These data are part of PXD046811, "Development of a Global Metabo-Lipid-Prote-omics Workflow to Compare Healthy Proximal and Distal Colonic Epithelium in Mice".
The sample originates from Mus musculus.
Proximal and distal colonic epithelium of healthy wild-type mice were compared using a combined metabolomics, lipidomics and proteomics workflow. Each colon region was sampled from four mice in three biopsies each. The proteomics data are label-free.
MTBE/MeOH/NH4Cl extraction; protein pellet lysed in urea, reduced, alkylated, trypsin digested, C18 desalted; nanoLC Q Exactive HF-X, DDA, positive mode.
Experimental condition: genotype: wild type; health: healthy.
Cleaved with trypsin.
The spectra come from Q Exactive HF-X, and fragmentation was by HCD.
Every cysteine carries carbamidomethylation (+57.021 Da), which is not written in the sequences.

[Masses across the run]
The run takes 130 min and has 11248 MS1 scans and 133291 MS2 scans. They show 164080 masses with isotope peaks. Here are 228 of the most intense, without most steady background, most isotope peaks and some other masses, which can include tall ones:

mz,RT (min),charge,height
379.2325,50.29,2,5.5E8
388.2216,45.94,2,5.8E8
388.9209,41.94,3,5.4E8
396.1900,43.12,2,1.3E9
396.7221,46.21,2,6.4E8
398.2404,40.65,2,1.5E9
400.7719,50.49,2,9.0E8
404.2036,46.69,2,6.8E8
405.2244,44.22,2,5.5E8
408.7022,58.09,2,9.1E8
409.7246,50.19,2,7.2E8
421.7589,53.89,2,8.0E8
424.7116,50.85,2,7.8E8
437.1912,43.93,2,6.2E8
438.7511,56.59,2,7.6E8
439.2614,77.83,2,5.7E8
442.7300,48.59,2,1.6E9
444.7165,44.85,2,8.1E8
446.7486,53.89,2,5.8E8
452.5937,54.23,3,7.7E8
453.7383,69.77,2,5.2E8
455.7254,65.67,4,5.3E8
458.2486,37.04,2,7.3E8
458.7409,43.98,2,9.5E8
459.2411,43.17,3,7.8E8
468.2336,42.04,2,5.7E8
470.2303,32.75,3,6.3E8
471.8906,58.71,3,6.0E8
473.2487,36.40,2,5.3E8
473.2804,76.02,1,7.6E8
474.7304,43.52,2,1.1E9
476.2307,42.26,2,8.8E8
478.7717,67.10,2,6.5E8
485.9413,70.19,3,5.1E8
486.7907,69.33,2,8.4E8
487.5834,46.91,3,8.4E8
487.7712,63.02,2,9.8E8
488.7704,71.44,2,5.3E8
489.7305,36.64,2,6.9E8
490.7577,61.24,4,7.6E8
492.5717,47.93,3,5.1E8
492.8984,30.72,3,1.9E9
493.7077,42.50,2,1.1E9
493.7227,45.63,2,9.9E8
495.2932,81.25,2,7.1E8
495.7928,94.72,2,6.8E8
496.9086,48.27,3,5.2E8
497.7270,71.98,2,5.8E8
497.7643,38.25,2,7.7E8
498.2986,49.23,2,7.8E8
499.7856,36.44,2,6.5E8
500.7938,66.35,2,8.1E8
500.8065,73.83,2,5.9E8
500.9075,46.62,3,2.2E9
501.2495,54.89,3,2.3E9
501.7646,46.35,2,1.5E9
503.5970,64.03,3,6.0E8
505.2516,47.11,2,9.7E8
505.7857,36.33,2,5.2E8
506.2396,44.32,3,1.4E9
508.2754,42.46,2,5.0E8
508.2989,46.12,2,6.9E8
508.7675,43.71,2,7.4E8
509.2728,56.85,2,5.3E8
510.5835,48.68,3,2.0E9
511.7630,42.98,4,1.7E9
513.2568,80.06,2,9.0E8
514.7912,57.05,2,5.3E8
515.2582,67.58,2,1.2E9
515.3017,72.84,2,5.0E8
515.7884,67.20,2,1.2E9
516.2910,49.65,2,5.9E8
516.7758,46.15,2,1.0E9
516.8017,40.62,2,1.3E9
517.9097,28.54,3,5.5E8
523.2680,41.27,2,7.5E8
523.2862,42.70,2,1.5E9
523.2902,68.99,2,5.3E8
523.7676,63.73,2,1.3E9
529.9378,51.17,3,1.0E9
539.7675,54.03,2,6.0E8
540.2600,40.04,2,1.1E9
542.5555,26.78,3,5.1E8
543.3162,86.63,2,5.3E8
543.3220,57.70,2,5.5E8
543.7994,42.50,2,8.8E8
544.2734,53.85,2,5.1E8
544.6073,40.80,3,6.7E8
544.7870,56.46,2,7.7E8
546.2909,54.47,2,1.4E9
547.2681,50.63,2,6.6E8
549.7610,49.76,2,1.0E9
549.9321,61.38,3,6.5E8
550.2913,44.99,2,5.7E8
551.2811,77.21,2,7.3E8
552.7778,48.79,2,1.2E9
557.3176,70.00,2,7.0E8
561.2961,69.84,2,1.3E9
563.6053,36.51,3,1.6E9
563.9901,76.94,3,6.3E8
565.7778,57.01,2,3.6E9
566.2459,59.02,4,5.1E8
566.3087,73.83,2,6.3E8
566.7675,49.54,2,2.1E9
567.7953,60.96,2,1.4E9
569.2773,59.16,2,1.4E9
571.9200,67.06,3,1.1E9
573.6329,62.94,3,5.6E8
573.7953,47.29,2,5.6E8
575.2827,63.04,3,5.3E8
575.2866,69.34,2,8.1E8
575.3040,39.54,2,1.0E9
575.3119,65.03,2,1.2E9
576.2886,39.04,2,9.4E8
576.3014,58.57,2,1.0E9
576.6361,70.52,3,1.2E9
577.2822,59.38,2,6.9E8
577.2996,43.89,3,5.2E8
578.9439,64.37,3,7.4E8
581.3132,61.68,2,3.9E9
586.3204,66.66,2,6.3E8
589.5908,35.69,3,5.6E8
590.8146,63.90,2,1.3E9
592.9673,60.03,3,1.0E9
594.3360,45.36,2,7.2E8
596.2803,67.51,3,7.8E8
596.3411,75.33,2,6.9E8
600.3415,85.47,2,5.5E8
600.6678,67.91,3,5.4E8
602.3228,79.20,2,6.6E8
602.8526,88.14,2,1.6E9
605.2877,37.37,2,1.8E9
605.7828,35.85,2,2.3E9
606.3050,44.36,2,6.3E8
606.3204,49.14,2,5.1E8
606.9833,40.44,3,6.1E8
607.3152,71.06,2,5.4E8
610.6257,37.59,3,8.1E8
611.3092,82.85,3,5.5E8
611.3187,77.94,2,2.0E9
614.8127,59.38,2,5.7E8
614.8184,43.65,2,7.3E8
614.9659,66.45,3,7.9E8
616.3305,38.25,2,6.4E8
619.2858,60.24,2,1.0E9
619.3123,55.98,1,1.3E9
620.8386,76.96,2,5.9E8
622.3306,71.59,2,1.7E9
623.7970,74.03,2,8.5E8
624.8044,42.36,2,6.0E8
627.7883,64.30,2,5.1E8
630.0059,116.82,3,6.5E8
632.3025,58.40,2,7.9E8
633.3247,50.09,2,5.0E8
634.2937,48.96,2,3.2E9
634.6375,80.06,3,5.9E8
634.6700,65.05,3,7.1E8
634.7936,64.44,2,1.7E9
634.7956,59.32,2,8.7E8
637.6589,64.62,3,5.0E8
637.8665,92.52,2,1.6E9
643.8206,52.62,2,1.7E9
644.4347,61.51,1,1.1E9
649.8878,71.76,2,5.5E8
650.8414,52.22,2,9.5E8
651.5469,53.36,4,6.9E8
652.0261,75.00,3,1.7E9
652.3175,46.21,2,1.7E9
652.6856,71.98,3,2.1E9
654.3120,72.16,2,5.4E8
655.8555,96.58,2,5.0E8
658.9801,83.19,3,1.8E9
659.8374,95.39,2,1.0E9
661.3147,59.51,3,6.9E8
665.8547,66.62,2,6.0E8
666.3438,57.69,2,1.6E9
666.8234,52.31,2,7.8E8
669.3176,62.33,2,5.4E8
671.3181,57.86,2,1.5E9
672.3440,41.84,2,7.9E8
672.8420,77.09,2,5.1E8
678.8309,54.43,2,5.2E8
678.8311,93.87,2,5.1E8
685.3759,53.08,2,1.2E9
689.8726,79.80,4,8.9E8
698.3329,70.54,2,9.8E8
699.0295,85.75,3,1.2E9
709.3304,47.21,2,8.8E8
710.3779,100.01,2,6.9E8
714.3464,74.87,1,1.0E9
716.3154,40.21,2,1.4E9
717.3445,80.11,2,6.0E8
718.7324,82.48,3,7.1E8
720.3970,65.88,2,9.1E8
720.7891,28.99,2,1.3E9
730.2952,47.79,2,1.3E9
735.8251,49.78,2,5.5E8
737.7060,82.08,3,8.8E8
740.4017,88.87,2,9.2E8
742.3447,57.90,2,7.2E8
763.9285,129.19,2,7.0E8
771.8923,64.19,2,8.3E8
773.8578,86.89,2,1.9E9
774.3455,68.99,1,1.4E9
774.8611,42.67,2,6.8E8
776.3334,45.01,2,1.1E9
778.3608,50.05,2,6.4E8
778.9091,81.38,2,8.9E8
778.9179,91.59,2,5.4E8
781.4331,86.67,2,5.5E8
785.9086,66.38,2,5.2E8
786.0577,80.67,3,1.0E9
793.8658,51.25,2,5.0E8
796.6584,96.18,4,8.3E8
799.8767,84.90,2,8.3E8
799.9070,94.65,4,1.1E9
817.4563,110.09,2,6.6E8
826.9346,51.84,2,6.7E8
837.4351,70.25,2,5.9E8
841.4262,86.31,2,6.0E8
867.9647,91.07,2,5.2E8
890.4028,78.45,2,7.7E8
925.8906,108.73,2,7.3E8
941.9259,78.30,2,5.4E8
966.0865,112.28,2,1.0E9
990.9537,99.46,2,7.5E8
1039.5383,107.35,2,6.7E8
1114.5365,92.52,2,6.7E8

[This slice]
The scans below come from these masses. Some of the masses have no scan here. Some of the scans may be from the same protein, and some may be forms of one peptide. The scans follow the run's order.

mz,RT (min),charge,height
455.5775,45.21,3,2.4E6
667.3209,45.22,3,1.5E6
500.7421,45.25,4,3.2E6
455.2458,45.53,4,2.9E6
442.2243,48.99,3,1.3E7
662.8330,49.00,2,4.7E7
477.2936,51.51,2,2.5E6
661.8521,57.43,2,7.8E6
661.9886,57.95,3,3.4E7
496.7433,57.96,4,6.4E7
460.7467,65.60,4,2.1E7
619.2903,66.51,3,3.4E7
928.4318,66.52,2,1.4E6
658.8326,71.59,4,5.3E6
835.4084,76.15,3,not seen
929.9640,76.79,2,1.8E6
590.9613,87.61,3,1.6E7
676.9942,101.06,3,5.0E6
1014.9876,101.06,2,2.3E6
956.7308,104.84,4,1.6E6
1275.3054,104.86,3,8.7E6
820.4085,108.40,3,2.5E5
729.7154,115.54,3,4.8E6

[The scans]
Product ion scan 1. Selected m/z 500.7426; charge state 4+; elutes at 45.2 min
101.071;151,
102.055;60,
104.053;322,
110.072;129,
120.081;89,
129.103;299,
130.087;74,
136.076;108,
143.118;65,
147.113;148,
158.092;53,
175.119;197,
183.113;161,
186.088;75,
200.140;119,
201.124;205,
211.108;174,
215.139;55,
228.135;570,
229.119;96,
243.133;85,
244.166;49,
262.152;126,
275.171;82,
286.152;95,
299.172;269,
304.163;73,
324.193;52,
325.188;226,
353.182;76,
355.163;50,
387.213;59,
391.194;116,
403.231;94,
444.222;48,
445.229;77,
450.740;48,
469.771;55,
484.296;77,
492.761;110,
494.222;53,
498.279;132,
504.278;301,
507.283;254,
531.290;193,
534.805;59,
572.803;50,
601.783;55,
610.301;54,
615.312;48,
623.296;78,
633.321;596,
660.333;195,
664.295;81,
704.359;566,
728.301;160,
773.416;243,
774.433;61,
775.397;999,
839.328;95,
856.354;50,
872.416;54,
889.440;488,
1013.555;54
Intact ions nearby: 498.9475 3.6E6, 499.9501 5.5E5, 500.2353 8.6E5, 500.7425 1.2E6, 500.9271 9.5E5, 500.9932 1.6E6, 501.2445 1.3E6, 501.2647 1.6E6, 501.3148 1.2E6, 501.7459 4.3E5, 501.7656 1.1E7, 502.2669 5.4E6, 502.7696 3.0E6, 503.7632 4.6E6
Peaks accounted for: 147.113 [y1], 494.222 [y4], 728.301 [y6], 856.354 [y7], 1013.555 [b10], 507.283 [b10²⁺], 572.803 [b11²⁺], 129.103 [y1-H2O], 130.087 [y1-NH3], 664.295 [y6-CH4SO], 839.328 [y7-NH3], 469.771 [b9-H2O²⁺], 498.279 [b10-H2O²⁺], 101.071 [Q immonium], 104.053 [M immonium]
What it could be:
* KGRPMVISSGMQSM[+15.9949]DTMK (confidence 0.75)
* KGRPMVISSGMQSMDTM[+15.9949]K (confidence 0.15)
The fragments leave the site open.

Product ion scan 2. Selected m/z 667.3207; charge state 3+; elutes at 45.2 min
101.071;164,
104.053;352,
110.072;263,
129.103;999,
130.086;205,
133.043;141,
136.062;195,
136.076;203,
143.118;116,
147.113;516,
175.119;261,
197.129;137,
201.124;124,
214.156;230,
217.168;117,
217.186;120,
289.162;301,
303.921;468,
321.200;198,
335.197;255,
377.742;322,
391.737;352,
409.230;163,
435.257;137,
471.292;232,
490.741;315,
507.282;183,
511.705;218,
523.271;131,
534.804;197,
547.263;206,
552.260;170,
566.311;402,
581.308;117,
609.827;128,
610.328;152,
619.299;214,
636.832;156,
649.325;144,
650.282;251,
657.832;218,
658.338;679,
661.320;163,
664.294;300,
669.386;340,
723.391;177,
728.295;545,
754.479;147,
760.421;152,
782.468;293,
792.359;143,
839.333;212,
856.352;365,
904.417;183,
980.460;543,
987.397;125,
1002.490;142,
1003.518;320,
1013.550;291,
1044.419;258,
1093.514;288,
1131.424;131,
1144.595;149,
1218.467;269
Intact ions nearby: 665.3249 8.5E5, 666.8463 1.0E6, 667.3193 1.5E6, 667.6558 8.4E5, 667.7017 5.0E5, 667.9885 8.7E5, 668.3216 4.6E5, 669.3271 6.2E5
Peaks accounted for: 147.113 [y1], 728.295 [y6], 856.352 [y7], 987.397 [y8], 1044.419 [y9], 1218.467 [y11], 669.386 [b6], 335.197 [b6²⁺], 782.468 [b7], 391.737 [b7²⁺], 435.257 [b8²⁺], 1013.550 [b10], 507.282 [b10²⁺], 1144.595 [b11], 636.832 [b12²⁺], 129.103 [y1-H2O], 130.086 [y1-NH3], 664.294 [y6-CH4SO], 792.359 [y7-CH4SO], 839.333 [y7-NH3], 754.479 [a7], 661.320 [prec-H2O³⁺], 101.071 [Q immonium], 104.053 [M immonium]
What it could be:
* KGRPMVISSGMQSM[+15.9949]DTMK (confidence 0.60)
* KGRPMVISSGMQSMDTM[+15.9949]K (confidence 0.30)
The fragments leave the site open.

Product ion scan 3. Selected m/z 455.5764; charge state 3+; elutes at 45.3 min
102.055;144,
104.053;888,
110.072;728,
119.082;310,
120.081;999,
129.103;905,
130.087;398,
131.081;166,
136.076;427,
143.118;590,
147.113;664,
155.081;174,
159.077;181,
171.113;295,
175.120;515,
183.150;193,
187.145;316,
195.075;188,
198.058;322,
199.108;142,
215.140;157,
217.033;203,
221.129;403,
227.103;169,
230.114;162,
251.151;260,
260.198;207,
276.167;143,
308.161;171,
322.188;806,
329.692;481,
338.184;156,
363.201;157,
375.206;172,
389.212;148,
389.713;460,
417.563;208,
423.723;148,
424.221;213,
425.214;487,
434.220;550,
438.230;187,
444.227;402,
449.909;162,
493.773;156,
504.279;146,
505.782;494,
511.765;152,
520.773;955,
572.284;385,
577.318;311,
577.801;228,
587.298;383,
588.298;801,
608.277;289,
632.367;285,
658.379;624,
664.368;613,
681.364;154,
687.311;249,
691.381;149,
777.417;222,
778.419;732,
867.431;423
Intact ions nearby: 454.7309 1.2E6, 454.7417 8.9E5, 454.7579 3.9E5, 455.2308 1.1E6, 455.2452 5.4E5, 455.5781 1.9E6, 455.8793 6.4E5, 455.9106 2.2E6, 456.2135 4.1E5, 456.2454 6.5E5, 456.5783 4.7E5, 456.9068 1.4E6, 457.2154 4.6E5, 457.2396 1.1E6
Peaks accounted for: 147.113 [y1], 260.198 [y2], 658.379 [y6], 329.692 [y6²⁺], 520.773 [y10²⁺], 577.318 [y11²⁺], 417.563 [y12³⁺], 129.103 [y1-H2O], 130.087 [y1-NH3], 778.419 [y7-NH3], 389.212 [y7-H2O²⁺], 389.713 [y7-NH3²⁺], 511.765 [y10-H2O²⁺], 195.075 [b2-NH3], 308.161 [b3-NH3], 102.055 [E immonium], 110.072 [H immonium]
What it could be:
* NPLGSTHPEATLK (confidence 0.90)

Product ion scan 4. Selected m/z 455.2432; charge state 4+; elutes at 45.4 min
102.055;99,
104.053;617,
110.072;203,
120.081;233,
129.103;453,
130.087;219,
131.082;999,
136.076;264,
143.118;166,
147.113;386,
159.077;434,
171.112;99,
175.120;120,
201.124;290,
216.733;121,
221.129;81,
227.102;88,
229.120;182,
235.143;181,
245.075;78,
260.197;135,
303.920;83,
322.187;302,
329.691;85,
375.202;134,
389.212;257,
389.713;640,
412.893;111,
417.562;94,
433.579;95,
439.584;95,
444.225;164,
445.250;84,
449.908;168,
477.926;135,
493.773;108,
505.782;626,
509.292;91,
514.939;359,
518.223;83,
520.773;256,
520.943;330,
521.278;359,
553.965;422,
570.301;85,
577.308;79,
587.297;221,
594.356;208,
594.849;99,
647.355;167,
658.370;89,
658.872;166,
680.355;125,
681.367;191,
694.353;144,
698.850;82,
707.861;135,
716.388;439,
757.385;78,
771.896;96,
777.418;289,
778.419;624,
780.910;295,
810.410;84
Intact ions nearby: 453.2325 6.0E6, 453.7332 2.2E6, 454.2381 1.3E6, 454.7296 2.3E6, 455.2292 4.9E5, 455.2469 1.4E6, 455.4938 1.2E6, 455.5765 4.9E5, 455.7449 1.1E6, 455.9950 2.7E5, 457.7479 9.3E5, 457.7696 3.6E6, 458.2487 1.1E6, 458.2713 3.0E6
Peaks accounted for: 147.113 [y1], 445.250 [y8²⁺], 594.356 [y11²⁺], 658.872 [y12²⁺], 439.584 [y12³⁺], 716.388 [y13²⁺], 477.926 [y13³⁺], 780.910 [y14²⁺], 520.943 [y14³⁺], 553.965 [y15³⁺], 159.077 [b2], 129.103 [y1-H2O], 130.087 [y1-NH3], 771.896 [y14-H2O²⁺], 570.301 [b11-NH3²⁺], 131.082 [a2], 102.055 [E immonium], 521.278 [y14³⁺ isotope]
What it could be:
* SAVEDEGLKGK[+42.0470]LSEADK (confidence 0.65)
* SAVEDEGLK[+42.0470]GKLSEADK (confidence 0.15)
The fragments leave the site open.

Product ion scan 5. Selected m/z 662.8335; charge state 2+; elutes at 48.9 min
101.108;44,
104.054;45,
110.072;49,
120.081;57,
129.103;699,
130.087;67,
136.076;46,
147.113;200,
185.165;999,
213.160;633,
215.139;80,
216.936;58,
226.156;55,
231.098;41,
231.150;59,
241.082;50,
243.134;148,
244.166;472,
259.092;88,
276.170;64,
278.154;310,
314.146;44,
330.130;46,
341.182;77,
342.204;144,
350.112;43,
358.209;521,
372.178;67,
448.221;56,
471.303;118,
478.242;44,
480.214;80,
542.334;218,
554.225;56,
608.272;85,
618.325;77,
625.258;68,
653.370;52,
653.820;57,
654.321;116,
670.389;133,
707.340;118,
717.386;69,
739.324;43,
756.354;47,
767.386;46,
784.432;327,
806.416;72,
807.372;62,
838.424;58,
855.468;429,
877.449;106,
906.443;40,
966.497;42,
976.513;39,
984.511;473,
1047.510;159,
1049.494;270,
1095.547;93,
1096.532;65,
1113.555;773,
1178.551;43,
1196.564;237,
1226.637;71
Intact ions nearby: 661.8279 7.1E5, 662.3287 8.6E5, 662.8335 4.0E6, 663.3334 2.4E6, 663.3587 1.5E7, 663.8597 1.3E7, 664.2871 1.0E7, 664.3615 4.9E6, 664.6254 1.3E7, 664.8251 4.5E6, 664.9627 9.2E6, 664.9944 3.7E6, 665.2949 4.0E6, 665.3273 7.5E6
Peaks accounted for: 147.113 [y1], 278.154 [y2], 480.214 [y4], 608.272 [y5], 707.340 [y6], 806.416 [y7], 877.449 [y8], 1049.494 [y10], 1196.564 [y11], 276.170 [b2], 448.221 [b4], 618.325 [b6], 717.386 [b7], 1047.510 [b10], 1178.551 [b11], 129.103 [y1-H2O], 130.087 [y1-NH3], 101.108 [a1], 653.820 [prec-H2O²⁺], 654.321 [prec-NH3²⁺], 104.054 [M immonium], 120.081 [F immonium]
What it could be:
* KFGDAVVQSDMK (confidence 0.99)
Likely co-fragmented peptide: VLEEANQAINPK [z=2] - 213.160 [b2], 244.166 [y2], 342.204 [b3], 358.209 [y3], 542.334 [y5], 670.389 [y6], 784.432 [y7], 855.468 [y8], 984.511 [y9], 1113.555 [y10], 1226.637 [y11]

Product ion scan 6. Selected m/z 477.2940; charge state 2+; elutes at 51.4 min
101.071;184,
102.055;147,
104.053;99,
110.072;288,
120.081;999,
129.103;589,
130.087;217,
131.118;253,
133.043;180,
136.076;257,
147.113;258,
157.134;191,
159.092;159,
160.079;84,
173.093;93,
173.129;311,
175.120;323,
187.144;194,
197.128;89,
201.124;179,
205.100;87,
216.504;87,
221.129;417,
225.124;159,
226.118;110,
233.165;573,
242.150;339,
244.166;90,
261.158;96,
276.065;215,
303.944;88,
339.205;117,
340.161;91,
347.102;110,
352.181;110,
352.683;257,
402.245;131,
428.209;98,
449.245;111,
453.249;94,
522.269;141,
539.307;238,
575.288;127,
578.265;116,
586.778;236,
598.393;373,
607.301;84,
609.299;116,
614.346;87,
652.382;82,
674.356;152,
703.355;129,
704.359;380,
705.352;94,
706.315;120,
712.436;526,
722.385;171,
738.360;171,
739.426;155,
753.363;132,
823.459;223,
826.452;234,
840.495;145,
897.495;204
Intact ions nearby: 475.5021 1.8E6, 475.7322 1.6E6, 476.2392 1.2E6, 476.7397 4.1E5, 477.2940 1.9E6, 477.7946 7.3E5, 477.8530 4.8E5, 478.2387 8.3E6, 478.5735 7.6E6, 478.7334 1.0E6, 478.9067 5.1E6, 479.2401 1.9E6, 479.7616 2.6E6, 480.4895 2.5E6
Peaks accounted for: 147.113 [y1], 598.393 [y5], 712.436 [y6], 840.495 [y7], 242.150 [b2], 453.249 [b4], 129.103 [y1-H2O], 130.087 [y1-NH3], 225.124 [b2-NH3], 101.071 [Q immonium]
What it could be:
* IQNPQILK (confidence 0.99)
Likely co-fragmented peptide: FICDASSLHQVR [z=3] - 175.120 [y1], 261.158 [b2], 402.245 [y3], 539.307 [y4], 739.426 [y6], 826.452 [y7], 897.495 [y8]

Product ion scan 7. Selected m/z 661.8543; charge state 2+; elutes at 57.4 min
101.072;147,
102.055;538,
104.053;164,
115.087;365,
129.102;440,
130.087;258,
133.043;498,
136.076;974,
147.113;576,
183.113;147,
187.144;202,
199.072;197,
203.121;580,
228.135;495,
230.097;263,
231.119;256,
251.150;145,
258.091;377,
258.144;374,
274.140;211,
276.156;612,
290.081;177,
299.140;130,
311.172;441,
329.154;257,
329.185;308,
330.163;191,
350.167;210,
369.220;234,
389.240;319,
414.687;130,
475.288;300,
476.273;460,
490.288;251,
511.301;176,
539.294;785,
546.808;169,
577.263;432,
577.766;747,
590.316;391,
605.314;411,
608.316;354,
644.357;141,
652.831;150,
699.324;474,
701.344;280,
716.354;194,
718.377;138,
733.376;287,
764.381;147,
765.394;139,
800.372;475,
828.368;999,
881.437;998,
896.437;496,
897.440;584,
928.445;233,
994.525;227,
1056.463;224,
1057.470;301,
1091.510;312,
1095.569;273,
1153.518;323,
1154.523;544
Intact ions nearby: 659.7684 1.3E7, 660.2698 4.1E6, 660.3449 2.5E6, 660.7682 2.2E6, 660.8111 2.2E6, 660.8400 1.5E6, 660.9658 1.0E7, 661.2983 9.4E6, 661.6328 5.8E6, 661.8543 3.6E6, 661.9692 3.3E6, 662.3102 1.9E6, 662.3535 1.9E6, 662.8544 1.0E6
Peaks accounted for: 147.113 [y1], 475.288 [y4], 590.316 [y5], 718.377 [y6], 881.437 [y7], 994.525 [y8], 1095.569 [y9], 605.314 [y10²⁺], 228.135 [b2], 329.185 [b3], 129.102 [y1-H2O], 130.087 [y1-NH3], 701.344 [y6-NH3], 311.172 [b3-H2O], 101.072 [Q immonium], 136.076 [Y immonium]
What it could be:
* LNTIYQN[+0.9840]NLTK (confidence 0.75)
* LNTIYQNN[+0.9840]LTK (confidence 0.25)
The fragments leave the site open.

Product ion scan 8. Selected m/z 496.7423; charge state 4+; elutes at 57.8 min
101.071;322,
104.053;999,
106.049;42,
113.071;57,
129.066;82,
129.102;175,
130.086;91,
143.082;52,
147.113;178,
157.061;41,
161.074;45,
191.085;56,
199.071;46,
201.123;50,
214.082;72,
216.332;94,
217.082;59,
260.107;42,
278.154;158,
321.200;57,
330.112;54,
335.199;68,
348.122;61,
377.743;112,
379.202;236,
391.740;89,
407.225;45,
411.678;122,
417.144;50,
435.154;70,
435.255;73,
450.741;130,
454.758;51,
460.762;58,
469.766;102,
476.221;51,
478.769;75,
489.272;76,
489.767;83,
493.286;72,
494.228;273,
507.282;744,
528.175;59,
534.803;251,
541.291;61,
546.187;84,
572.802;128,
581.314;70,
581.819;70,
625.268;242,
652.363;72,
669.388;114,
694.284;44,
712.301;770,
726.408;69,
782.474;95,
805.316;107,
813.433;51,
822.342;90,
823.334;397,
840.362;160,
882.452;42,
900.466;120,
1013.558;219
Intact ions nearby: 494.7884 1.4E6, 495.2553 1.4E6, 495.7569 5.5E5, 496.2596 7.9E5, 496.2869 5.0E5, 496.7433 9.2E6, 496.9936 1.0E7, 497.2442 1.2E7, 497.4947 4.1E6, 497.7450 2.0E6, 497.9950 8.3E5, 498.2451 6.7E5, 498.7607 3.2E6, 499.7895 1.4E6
Peaks accounted for: 147.113 [y1], 278.154 [y2], 379.202 [y3], 494.228 [y4], 625.268 [y5], 712.301 [y6], 840.362 [y7], 669.388 [b6], 335.199 [b6²⁺], 782.474 [b7], 391.740 [b7²⁺], 435.255 [b8²⁺], 478.769 [b9²⁺], 1013.558 [b10], 507.282 [b10²⁺], 572.802 [b11²⁺], 129.102 [y1-H2O], 130.086 [y1-NH3], 476.221 [y4-H2O], 694.284 [y6-H2O], 822.342 [y7-H2O], 823.334 [y7-NH3], 411.678 [y7-H2O²⁺], 652.363 [b6-NH3], 469.766 [b9-H2O²⁺], 199.071 [int DT-H2O], 201.123 [int IS], 217.082 [int DT], 260.107 [int MQ], 330.112 [int MDT-H2O], 348.122 [int MDT], 435.154 [int SMDT], 101.071 [Q immonium], 104.053 [M immonium]
What it could be:
* KGRPMVISSGMQSMDTMK (confidence 0.99)

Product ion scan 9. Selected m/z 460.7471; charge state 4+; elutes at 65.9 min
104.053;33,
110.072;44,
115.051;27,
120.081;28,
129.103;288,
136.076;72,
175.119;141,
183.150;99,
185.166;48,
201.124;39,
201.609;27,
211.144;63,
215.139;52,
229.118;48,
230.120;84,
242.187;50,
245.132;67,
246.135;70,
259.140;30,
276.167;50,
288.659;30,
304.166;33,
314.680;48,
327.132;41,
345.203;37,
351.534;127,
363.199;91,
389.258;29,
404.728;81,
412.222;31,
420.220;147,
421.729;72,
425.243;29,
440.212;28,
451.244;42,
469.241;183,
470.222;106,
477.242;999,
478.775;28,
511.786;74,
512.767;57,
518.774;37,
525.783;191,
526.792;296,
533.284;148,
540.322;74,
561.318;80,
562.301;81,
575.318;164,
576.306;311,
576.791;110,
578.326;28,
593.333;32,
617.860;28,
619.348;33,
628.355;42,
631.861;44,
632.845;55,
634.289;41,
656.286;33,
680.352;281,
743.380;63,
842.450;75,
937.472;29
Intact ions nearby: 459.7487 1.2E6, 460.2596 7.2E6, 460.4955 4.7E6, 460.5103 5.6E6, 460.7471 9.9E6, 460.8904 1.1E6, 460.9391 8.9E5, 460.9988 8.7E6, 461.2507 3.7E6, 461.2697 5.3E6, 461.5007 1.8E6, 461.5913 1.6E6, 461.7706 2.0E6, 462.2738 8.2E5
Peaks accounted for: 175.119 [y1], 276.167 [y2], 363.199 [y3], 420.220 [y4], 477.242 [y5], 576.306 [y6], 288.659 [y6²⁺], 345.203 [y7²⁺], 470.222 [b8²⁺], 632.845 [b11²⁺], 259.140 [y2-NH3], 201.609 [y4-H2O²⁺], 230.120 [y5-H2O²⁺], 104.053 [M immonium], 110.072 [H immonium]
What it could be:
* MDKAQIHDLVLVGGSTR (confidence 0.90)

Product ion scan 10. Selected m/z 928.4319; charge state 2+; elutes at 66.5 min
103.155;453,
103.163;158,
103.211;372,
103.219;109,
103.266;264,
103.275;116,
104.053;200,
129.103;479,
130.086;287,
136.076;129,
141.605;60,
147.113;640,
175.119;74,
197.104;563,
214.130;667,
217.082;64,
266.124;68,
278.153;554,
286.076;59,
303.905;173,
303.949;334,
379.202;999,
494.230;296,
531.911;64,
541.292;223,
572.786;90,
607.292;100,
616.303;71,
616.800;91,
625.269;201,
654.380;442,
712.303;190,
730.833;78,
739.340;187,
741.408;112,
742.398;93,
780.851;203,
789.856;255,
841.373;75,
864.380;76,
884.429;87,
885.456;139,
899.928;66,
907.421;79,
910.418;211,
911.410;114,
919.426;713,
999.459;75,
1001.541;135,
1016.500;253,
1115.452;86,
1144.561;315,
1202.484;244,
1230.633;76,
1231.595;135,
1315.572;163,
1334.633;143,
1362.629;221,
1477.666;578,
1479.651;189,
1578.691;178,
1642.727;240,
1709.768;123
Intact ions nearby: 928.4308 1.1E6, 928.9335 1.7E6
Compared with scan 8, the neutral mass is about 128.09 Da lighter. Shared peaks include scan 8's y1, y2, y3, y4, y5 and y6. Shifted by that mass: that scan's b6 to 541.292 (b5 here), b7 to 654.380 (b6 here), b10 to 885.456 (b9 here).
Peaks accounted for: 147.113 [y1], 278.153 [y2], 379.202 [y3], 494.230 [y4], 625.269 [y5], 712.303 [y6], 1115.452 [y10], 1202.484 [y11], 1315.572 [y12], 1642.727 [y15], 899.928 [y16²⁺], 214.130 [b2], 541.292 [b5], 654.380 [b6], 741.408 [b7], 885.456 [b9], 1016.500 [b10], 1144.561 [b11], 572.786 [b11²⁺], 1231.595 [b12], 616.303 [b12²⁺], 1362.629 [b13], 1477.666 [b14], 739.340 [b14²⁺], 1578.691 [b15], 789.856 [b15²⁺], 1709.768 [b16], 129.103 [y1-H2O], 130.086 [y1-NH3], 197.104 [b2-NH3], 607.292 [b12-H2O²⁺], 780.851 [b15-H2O²⁺], 1334.633 [a13], 919.426 [prec-H2O²⁺], 217.082 [int DT], 104.053 [M immonium], 616.800 [b12²⁺ isotope]
What it could be:
* GRPMVISSGMQSMDTMK (confidence 0.99)

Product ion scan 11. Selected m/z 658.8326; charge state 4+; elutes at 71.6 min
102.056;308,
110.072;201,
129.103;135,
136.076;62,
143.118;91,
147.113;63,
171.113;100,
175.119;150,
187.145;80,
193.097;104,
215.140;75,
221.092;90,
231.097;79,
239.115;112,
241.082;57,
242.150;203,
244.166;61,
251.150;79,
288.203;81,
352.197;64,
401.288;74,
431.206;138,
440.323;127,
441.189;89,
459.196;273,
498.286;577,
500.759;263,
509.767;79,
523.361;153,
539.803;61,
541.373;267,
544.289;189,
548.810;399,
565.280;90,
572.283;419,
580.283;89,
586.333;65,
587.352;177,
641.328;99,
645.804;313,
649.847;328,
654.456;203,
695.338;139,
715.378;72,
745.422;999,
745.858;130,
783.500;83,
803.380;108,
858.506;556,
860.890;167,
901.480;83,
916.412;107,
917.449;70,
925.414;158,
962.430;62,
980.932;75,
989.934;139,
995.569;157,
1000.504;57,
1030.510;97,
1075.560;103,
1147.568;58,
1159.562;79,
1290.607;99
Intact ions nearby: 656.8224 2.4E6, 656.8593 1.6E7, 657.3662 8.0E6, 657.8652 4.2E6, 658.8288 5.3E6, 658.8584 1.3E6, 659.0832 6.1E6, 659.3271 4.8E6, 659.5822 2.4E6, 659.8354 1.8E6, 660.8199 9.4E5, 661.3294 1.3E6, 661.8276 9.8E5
Peaks accounted for: 147.113 [y1], 586.333 [y5], 715.378 [y6], 901.480 [y8], 1030.510 [y9], 1159.562 [y10], 580.283 [y10²⁺], 1290.607 [y11], 645.804 [y11²⁺], 695.338 [y12²⁺], 745.858 [y13²⁺], 803.380 [y14²⁺], 860.890 [y15²⁺], 925.414 [y16²⁺], 989.934 [y17²⁺], 440.323 [b4], 541.373 [b5], 654.456 [b6], 783.500 [b7], 129.103 [y1-H2O], 916.412 [y16-H2O²⁺], 980.932 [y17-H2O²⁺], 523.361 [b5-H2O], 102.056 [E immonium], 110.072 [H immonium]
What it could be:
* KVLVTIEEDDTVMEESVESHSKK (confidence 0.99)

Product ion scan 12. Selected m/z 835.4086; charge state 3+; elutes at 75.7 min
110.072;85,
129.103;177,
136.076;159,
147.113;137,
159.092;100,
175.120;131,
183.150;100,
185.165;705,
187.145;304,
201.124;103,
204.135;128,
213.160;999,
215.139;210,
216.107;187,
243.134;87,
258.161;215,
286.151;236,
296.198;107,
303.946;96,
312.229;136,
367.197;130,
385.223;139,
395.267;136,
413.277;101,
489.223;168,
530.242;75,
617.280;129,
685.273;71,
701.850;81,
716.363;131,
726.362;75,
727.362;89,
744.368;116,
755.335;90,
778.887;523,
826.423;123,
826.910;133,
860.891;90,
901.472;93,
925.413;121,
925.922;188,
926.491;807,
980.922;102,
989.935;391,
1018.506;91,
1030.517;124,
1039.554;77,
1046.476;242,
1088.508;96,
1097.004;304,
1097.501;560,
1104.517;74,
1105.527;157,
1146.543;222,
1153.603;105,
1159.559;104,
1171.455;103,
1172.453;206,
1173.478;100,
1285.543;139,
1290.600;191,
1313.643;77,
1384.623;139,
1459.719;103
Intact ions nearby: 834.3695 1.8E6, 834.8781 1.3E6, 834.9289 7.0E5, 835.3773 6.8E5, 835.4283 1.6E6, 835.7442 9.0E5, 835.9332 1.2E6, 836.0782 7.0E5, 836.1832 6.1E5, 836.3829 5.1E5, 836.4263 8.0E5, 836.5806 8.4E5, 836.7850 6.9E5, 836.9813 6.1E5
Against scan 11, the neutral mass is about 128.10 Da lighter. The peaks in common include that scan's y1, y8, y9, y10, y11, y15²⁺, y16²⁺ and y17²⁺. Shifted by that mass: that scan's b4 to 312.229 (b3 here), b5 to 413.277 (b4 here).
Peaks accounted for: 147.113 [y1], 901.472 [y8], 1030.517 [y9], 1159.559 [y10], 1290.600 [y11], 860.891 [y15²⁺], 925.413 [y16²⁺], 989.935 [y17²⁺], 1046.476 [y18²⁺], 1097.004 [y19²⁺], 1146.543 [y20²⁺], 213.160 [b2], 312.229 [b3], 413.277 [b4], 129.103 [y1-H2O], 980.922 [y17-H2O²⁺], 395.267 [b4-H2O], 185.165 [a2], 110.072 [H immonium], 925.922 [y16²⁺ isotope], 1097.501 [y19²⁺ isotope]
What it could be:
* VLVTIEEDDTVMEESVESHSKK (confidence 0.99)

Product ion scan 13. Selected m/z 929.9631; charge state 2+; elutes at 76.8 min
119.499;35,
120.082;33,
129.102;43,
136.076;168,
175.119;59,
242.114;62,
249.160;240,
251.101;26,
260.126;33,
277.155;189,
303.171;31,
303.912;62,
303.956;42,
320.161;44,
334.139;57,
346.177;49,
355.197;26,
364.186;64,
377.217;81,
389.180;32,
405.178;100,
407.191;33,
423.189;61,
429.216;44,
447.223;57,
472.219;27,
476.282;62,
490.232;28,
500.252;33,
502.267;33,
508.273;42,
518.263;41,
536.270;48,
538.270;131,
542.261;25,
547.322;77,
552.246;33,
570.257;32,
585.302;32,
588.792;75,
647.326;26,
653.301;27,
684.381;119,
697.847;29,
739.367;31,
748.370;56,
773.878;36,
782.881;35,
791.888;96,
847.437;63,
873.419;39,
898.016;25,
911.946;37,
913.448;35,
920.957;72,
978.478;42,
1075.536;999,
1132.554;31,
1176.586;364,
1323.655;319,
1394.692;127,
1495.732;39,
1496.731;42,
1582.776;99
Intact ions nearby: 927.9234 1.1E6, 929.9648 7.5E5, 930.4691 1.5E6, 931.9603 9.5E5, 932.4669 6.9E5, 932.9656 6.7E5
Peaks accounted for: 175.119 [y1], 377.217 [y3], 476.282 [y4], 547.322 [y5], 684.381 [y6], 847.437 [y7], 978.478 [y8], 1075.536 [y9], 538.270 [y9²⁺], 1176.586 [y10], 588.792 [y10²⁺], 1323.655 [y11], 1394.692 [y12], 697.847 [y12²⁺], 1495.732 [y13], 748.370 [y13²⁺], 1582.776 [y14], 791.888 [y14²⁺], 873.419 [y15²⁺], 277.155 [b2], 364.186 [b3], 536.270 [b5], 739.367 [y13-H2O²⁺], 782.881 [y14-H2O²⁺], 346.177 [b3-H2O], 447.223 [b4-H2O], 518.263 [b5-H2O], 249.160 [a2], 508.273 [a5], 920.957 [prec-H2O²⁺], 242.114 [int STA-H2O], 251.101 [int YS], 260.126 [int STA], 320.161 [int TAF], 407.191 [int STAF], 423.189 [int YSTA], 120.082 [F immonium], 136.076 [Y immonium], 1496.731 [y13 isotope]
What it could be:
* IYSTAFTPMYHAVTTR (confidence 0.99)

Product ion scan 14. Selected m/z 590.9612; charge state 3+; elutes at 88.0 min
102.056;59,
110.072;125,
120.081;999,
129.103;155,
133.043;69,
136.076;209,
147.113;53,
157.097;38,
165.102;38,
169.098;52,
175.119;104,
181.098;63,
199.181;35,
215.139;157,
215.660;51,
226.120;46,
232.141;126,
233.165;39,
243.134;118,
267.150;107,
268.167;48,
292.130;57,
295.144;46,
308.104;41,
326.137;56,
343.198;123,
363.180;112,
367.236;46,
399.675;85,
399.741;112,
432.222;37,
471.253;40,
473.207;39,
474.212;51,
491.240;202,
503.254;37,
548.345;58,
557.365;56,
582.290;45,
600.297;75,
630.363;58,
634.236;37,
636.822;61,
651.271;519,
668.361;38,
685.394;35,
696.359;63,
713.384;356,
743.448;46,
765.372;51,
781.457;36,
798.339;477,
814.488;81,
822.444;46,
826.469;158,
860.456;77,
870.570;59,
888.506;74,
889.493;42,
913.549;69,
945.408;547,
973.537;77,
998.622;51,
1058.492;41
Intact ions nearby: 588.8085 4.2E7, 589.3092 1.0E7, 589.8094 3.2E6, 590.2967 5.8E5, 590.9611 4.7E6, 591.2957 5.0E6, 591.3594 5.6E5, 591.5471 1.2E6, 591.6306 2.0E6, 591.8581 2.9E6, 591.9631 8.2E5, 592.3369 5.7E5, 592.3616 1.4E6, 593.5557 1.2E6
Peaks accounted for: 175.119 [y1], 232.141 [y2], 363.180 [y3], 491.240 [y4], 651.271 [y5], 326.137 [y5²⁺], 798.339 [y6], 399.675 [y6²⁺], 945.408 [y7], 473.207 [y7²⁺], 1058.492 [y8], 243.134 [b2], 600.297 [b5], 713.384 [b6], 826.469 [b7], 973.537 [b8], 474.212 [y4-NH3], 582.290 [b5-H2O], 696.359 [b6-NH3], 215.139 [a2], 685.394 [a6], 267.150 [int FF-CO], 295.144 [int FF], 308.104 [int FC], 102.056 [E immonium], 120.081 [F immonium], 133.043 [C(cam) immonium]
What it could be:
* LEDKNLIFFCQMGR (confidence 0.99)

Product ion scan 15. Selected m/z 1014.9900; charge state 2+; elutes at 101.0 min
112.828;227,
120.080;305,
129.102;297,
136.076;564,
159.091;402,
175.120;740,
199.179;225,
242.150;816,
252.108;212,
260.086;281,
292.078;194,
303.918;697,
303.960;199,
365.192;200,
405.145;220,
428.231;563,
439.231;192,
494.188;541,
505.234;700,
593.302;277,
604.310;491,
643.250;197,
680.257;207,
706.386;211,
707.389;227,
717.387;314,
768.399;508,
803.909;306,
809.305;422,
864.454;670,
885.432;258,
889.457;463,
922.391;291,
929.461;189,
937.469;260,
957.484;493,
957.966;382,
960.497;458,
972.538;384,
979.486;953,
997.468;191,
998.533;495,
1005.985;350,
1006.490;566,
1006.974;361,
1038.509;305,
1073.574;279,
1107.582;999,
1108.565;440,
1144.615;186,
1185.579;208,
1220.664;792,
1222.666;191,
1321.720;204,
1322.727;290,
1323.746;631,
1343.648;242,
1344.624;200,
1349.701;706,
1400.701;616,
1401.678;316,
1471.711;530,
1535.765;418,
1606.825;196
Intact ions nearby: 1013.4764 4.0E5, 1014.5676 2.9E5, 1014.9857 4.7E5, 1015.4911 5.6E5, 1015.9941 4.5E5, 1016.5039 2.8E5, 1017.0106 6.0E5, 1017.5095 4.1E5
Peaks accounted for: 175.120 [y1], 505.234 [y4], 604.310 [y5], 717.387 [y6], 864.454 [y7], 979.486 [y8], 1107.582 [y9], 1220.664 [y10], 1349.701 [y11], 1535.765 [y12], 768.399 [y12²⁺], 1606.825 [y13], 803.909 [y13²⁺], 885.432 [y14²⁺], 957.484 [y16²⁺], 260.086 [b3], 494.188 [b5], 680.257 [b6], 809.305 [b7], 922.391 [b8], 405.145 [b4-H2O], 1005.985 [prec-H2O²⁺], 1006.490 [prec-NH3²⁺], 120.080 [F immonium], 136.076 [Y immonium], 159.091 [W immonium]
What it could be:
* DGSYAWEIKDFLVSQDR (confidence 0.99)

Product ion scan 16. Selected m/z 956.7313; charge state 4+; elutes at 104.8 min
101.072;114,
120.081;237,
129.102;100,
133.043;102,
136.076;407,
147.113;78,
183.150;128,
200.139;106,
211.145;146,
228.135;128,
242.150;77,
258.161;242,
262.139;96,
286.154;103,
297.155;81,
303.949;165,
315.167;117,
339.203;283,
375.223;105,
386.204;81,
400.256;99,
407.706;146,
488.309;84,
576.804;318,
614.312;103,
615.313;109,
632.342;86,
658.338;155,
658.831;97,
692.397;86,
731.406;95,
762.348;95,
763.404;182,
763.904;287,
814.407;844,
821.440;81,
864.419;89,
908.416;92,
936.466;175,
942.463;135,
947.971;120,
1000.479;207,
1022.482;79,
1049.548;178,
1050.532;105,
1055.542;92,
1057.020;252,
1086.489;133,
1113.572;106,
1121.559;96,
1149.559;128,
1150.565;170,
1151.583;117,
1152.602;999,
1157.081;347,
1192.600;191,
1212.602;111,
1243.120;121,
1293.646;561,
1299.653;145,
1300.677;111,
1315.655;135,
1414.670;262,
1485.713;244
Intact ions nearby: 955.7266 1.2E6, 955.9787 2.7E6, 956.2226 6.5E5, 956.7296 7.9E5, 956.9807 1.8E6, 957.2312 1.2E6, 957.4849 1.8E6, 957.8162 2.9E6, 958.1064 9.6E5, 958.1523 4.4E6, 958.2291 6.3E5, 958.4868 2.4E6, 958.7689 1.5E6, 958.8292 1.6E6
Peaks accounted for: 814.407 [y7], 407.706 [y7²⁺], 942.463 [y8], 1055.542 [y9], 1152.602 [y10], 576.804 [y10²⁺], 1315.655 [y11], 658.338 [y11²⁺], 228.135 [b2], 632.342 [b5], 731.406 [b6], 615.313 [b5-NH3], 101.072 [a1], 200.139 [a2], 339.203 [int PLQ], 120.081 [F immonium], 133.043 [C(cam) immonium], 136.076 [Y immonium]
What it could be:
* QVYQIVKPLNPNFCFLQCTSAYPLQPEDANLR (confidence 0.90)

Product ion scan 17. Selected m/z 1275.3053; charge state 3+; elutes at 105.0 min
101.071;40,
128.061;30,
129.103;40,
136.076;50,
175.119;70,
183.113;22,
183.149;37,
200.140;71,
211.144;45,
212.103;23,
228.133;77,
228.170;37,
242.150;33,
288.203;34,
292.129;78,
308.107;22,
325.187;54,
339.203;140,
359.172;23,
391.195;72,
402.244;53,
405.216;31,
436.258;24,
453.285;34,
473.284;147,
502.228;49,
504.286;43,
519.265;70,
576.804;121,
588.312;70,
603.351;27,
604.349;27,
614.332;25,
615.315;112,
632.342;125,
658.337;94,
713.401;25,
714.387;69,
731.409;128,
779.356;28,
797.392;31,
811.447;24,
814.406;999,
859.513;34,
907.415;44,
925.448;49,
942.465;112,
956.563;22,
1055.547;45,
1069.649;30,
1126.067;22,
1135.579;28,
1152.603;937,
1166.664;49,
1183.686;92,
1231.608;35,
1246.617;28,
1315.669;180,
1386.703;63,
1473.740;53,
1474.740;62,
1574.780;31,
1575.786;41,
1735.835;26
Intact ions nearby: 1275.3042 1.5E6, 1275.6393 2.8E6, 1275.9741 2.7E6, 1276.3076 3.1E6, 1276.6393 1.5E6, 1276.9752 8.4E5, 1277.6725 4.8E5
The same neutral mass as scan 16, at another charge and at about the same time. Shared peaks include scan 16's b6, y7, y8, y9, y10, y10²⁺, y11 and y11²⁺.
Peaks accounted for: 175.119 [y1], 288.203 [y2], 402.244 [y3], 473.284 [y4], 588.312 [y5], 814.406 [y7], 942.465 [y8], 1055.547 [y9], 1152.603 [y10], 576.804 [y10²⁺], 1315.669 [y11], 658.337 [y11²⁺], 1386.703 [y12], 1473.740 [y13], 1574.780 [y14], 228.133 [b2], 391.195 [b3], 632.342 [b5], 731.409 [b6], 859.513 [b7], 956.563 [b8], 1069.649 [b9], 1183.686 [b10], 925.448 [y8-NH3], 1135.579 [y10-NH3], 502.228 [b4-NH3], 614.332 [b5-H2O], 615.315 [b5-NH3], 713.401 [b6-H2O], 714.387 [b6-NH3], 1166.664 [b10-NH3], 1246.617 [b21-NH3²⁺], 101.071 [a1], 200.140 [a2], 604.349 [a5], 183.149 [int PL-CO], 211.144 [int PL], 212.103 [int NP], 228.170 [int VK], 242.150 [int QI], 292.129 [int YQ], 308.107 [int FC], 325.187 [int PLN], 339.203 [int PLQ], 359.172 [int PNF], 405.216 [int YQI], 436.258 [int PLQP], 453.285 [int KPLN], 504.286 [int VYQI], 779.356 [int PNFCFL], 136.076 [Y immonium], 1474.740 [y13 isotope], 1575.786 [y14 isotope]
What it could be:
* QVYQIVKPLNPNFCFLQCTSAYPLQPEDANLR (confidence 0.99)

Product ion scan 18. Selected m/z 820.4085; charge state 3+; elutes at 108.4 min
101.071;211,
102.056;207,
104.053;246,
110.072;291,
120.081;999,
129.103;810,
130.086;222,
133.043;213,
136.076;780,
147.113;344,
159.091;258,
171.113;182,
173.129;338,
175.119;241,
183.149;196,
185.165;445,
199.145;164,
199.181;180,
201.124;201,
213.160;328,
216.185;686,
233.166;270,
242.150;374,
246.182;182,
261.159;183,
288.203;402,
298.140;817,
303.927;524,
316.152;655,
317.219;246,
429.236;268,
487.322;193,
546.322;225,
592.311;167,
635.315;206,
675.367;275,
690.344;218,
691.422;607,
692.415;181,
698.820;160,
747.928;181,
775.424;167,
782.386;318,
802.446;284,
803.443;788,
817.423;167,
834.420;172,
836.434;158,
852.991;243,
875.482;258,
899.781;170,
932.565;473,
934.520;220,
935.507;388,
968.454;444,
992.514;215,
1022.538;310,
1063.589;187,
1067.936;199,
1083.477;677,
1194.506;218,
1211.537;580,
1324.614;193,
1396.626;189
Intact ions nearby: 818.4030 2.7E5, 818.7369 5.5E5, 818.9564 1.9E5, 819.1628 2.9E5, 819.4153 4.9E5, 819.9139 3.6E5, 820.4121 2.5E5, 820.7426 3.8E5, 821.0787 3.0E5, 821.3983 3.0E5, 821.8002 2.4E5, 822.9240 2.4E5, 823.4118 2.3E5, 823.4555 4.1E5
Peaks accounted for: 147.113 [y1], 246.182 [y2], 317.219 [y3], 487.322 [y5], 691.422 [y7], 932.565 [y9], 1063.589 [y10], 199.145 [b2], 935.507 [b9], 1396.626 [b13], 698.820 [b13²⁺], 129.103 [y1-H2O], 130.086 [y1-NH3], 802.446 [y8-NH3], 968.454 [y18-H2O²⁺], 242.150 [int AVA], 101.071 [Q immonium], 102.056 [E immonium], 104.053 [M immonium], 110.072 [H immonium], 120.081 [F immonium], 133.043 [C(cam) immonium]
What it could be:
* VVGIHMQGIGCDEMLQGFAVAVK (confidence 0.90)

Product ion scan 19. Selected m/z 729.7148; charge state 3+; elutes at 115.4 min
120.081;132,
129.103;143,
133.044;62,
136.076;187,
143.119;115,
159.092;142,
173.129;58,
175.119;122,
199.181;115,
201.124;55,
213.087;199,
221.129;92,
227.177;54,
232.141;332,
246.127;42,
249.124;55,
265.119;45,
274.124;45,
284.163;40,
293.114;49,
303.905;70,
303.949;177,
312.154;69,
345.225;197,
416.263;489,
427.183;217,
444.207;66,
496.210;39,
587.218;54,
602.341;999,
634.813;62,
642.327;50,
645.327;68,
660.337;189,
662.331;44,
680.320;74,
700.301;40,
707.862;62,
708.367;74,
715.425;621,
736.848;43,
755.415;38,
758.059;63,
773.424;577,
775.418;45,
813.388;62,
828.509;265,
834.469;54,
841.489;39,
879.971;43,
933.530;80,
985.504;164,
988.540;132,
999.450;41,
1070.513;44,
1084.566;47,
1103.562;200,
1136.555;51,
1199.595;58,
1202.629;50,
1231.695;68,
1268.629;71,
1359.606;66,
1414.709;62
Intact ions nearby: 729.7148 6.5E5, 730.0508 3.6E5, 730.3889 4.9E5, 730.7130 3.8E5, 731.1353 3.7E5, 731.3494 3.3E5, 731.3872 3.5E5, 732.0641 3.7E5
Peaks accounted for: 175.119 [y1], 232.141 [y2], 345.225 [y3], 416.263 [y4], 602.341 [y5], 715.425 [y6], 828.509 [y7], 988.540 [y8], 1103.562 [y9], 1202.629 [y10], 1414.709 [y12], 707.862 [y12²⁺], 660.337 [b6], 773.424 [b7], 985.504 [b9], 1084.566 [b10], 1199.595 [b11], 680.320 [b12²⁺], 642.327 [b6-H2O], 755.415 [b7-H2O], 199.181 [int LL-CO], 213.087 [int PD], 227.177 [int LL], 246.127 [int CL-CO], 274.124 [int CL], 312.154 [int PDV], 427.183 [int PDVD], 587.218 [int PDVDC], 645.327 [int PTTTMI], 700.301 [int PDVDCL], 133.044 [C(cam) immonium], 159.092 [W immonium], 708.367 [y12²⁺ isotope]
What it could be:
* KPTTTMIPDVDCLLWAIGR (confidence 0.99)

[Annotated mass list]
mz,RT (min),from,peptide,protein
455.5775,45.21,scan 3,NPLGSTHPEATLK,Lrba
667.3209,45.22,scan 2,KGRPMVISSGMQSM[+15.9949]DTMK (site uncertain),Nans
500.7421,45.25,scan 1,KGRPMVISSGMQSM[+15.9949]DTMK (site uncertain),Nans
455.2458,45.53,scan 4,SAVEDEGLKGK[+42.0470]LSEADK (uncertain),"Hspa1a (or a close relative), if the peptide is right"
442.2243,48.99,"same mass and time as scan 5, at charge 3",KFGDAVVQSDMK,Hspa1a (or a close relative)
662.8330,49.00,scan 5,KFGDAVVQSDMK,Hspa1a (or a close relative)
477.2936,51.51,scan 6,IQNPQILK,Lrba
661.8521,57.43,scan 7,LNTIYQN[+0.9840]NLTK (site uncertain),Gsr
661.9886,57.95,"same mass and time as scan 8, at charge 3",KGRPMVISSGMQSMDTMK,Nans
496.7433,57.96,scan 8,KGRPMVISSGMQSMDTMK,Nans
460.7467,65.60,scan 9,MDKAQIHDLVLVGGSTR,Hspa1a (or a close relative)
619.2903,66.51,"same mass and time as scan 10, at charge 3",GRPMVISSGMQSMDTMK,Nans
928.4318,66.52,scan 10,GRPMVISSGMQSMDTMK,Nans
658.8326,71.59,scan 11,KVLVTIEEDDTVMEESVESHSKK,Nans
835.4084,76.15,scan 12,VLVTIEEDDTVMEESVESHSKK,Nans
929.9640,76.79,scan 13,IYSTAFTPMYHAVTTR,Gsr
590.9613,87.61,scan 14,LEDKNLIFFCQMGR,Tstd1
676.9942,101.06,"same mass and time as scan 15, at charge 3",DGSYAWEIKDFLVSQDR,Mesd
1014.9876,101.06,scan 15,DGSYAWEIKDFLVSQDR,Mesd
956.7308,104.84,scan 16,QVYQIVKPLNPNFCFLQCTSAYPLQPEDANLR,Nans
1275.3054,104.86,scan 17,QVYQIVKPLNPNFCFLQCTSAYPLQPEDANLR,Nans
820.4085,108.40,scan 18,VVGIHMQGIGCDEMLQGFAVAVK,Gsr
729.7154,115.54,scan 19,KPTTTMIPDVDCLLWAIGR,Gsr

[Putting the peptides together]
- Scans 1, 2, 8, 10, 11, 12, 16 and 17: 5 peptides of N-acetylneuraminate-9-phosphate synthase (Nans, Q99J77). These scans cover residues 149-198 and 334-356 of its 359 residues.
- Scans 3 and 6: 2 peptides of Lipopolysaccharide-responsive and beige-like anchor protein (Lrba, Q9ESE1). These scans cover residues 813-820 and 2002-2014 of its 2856 residues.
- Scans 5 and 9: 2 peptides of Heat shock 70 kDa protein 1A (Hspa1a, Q61696). These scans cover residues 77-88 and 326-342 of its 641 residues. Each could also come from a close relative. Scan 4 may belong here too.
- Scans 7, 13, 18 and 19: 4 peptides of Glutathione reductase, mitochondrial (Gsr, P47791). These scans cover residues 132-142, 295-313, 420-435 and 452-474 of its 500 residues.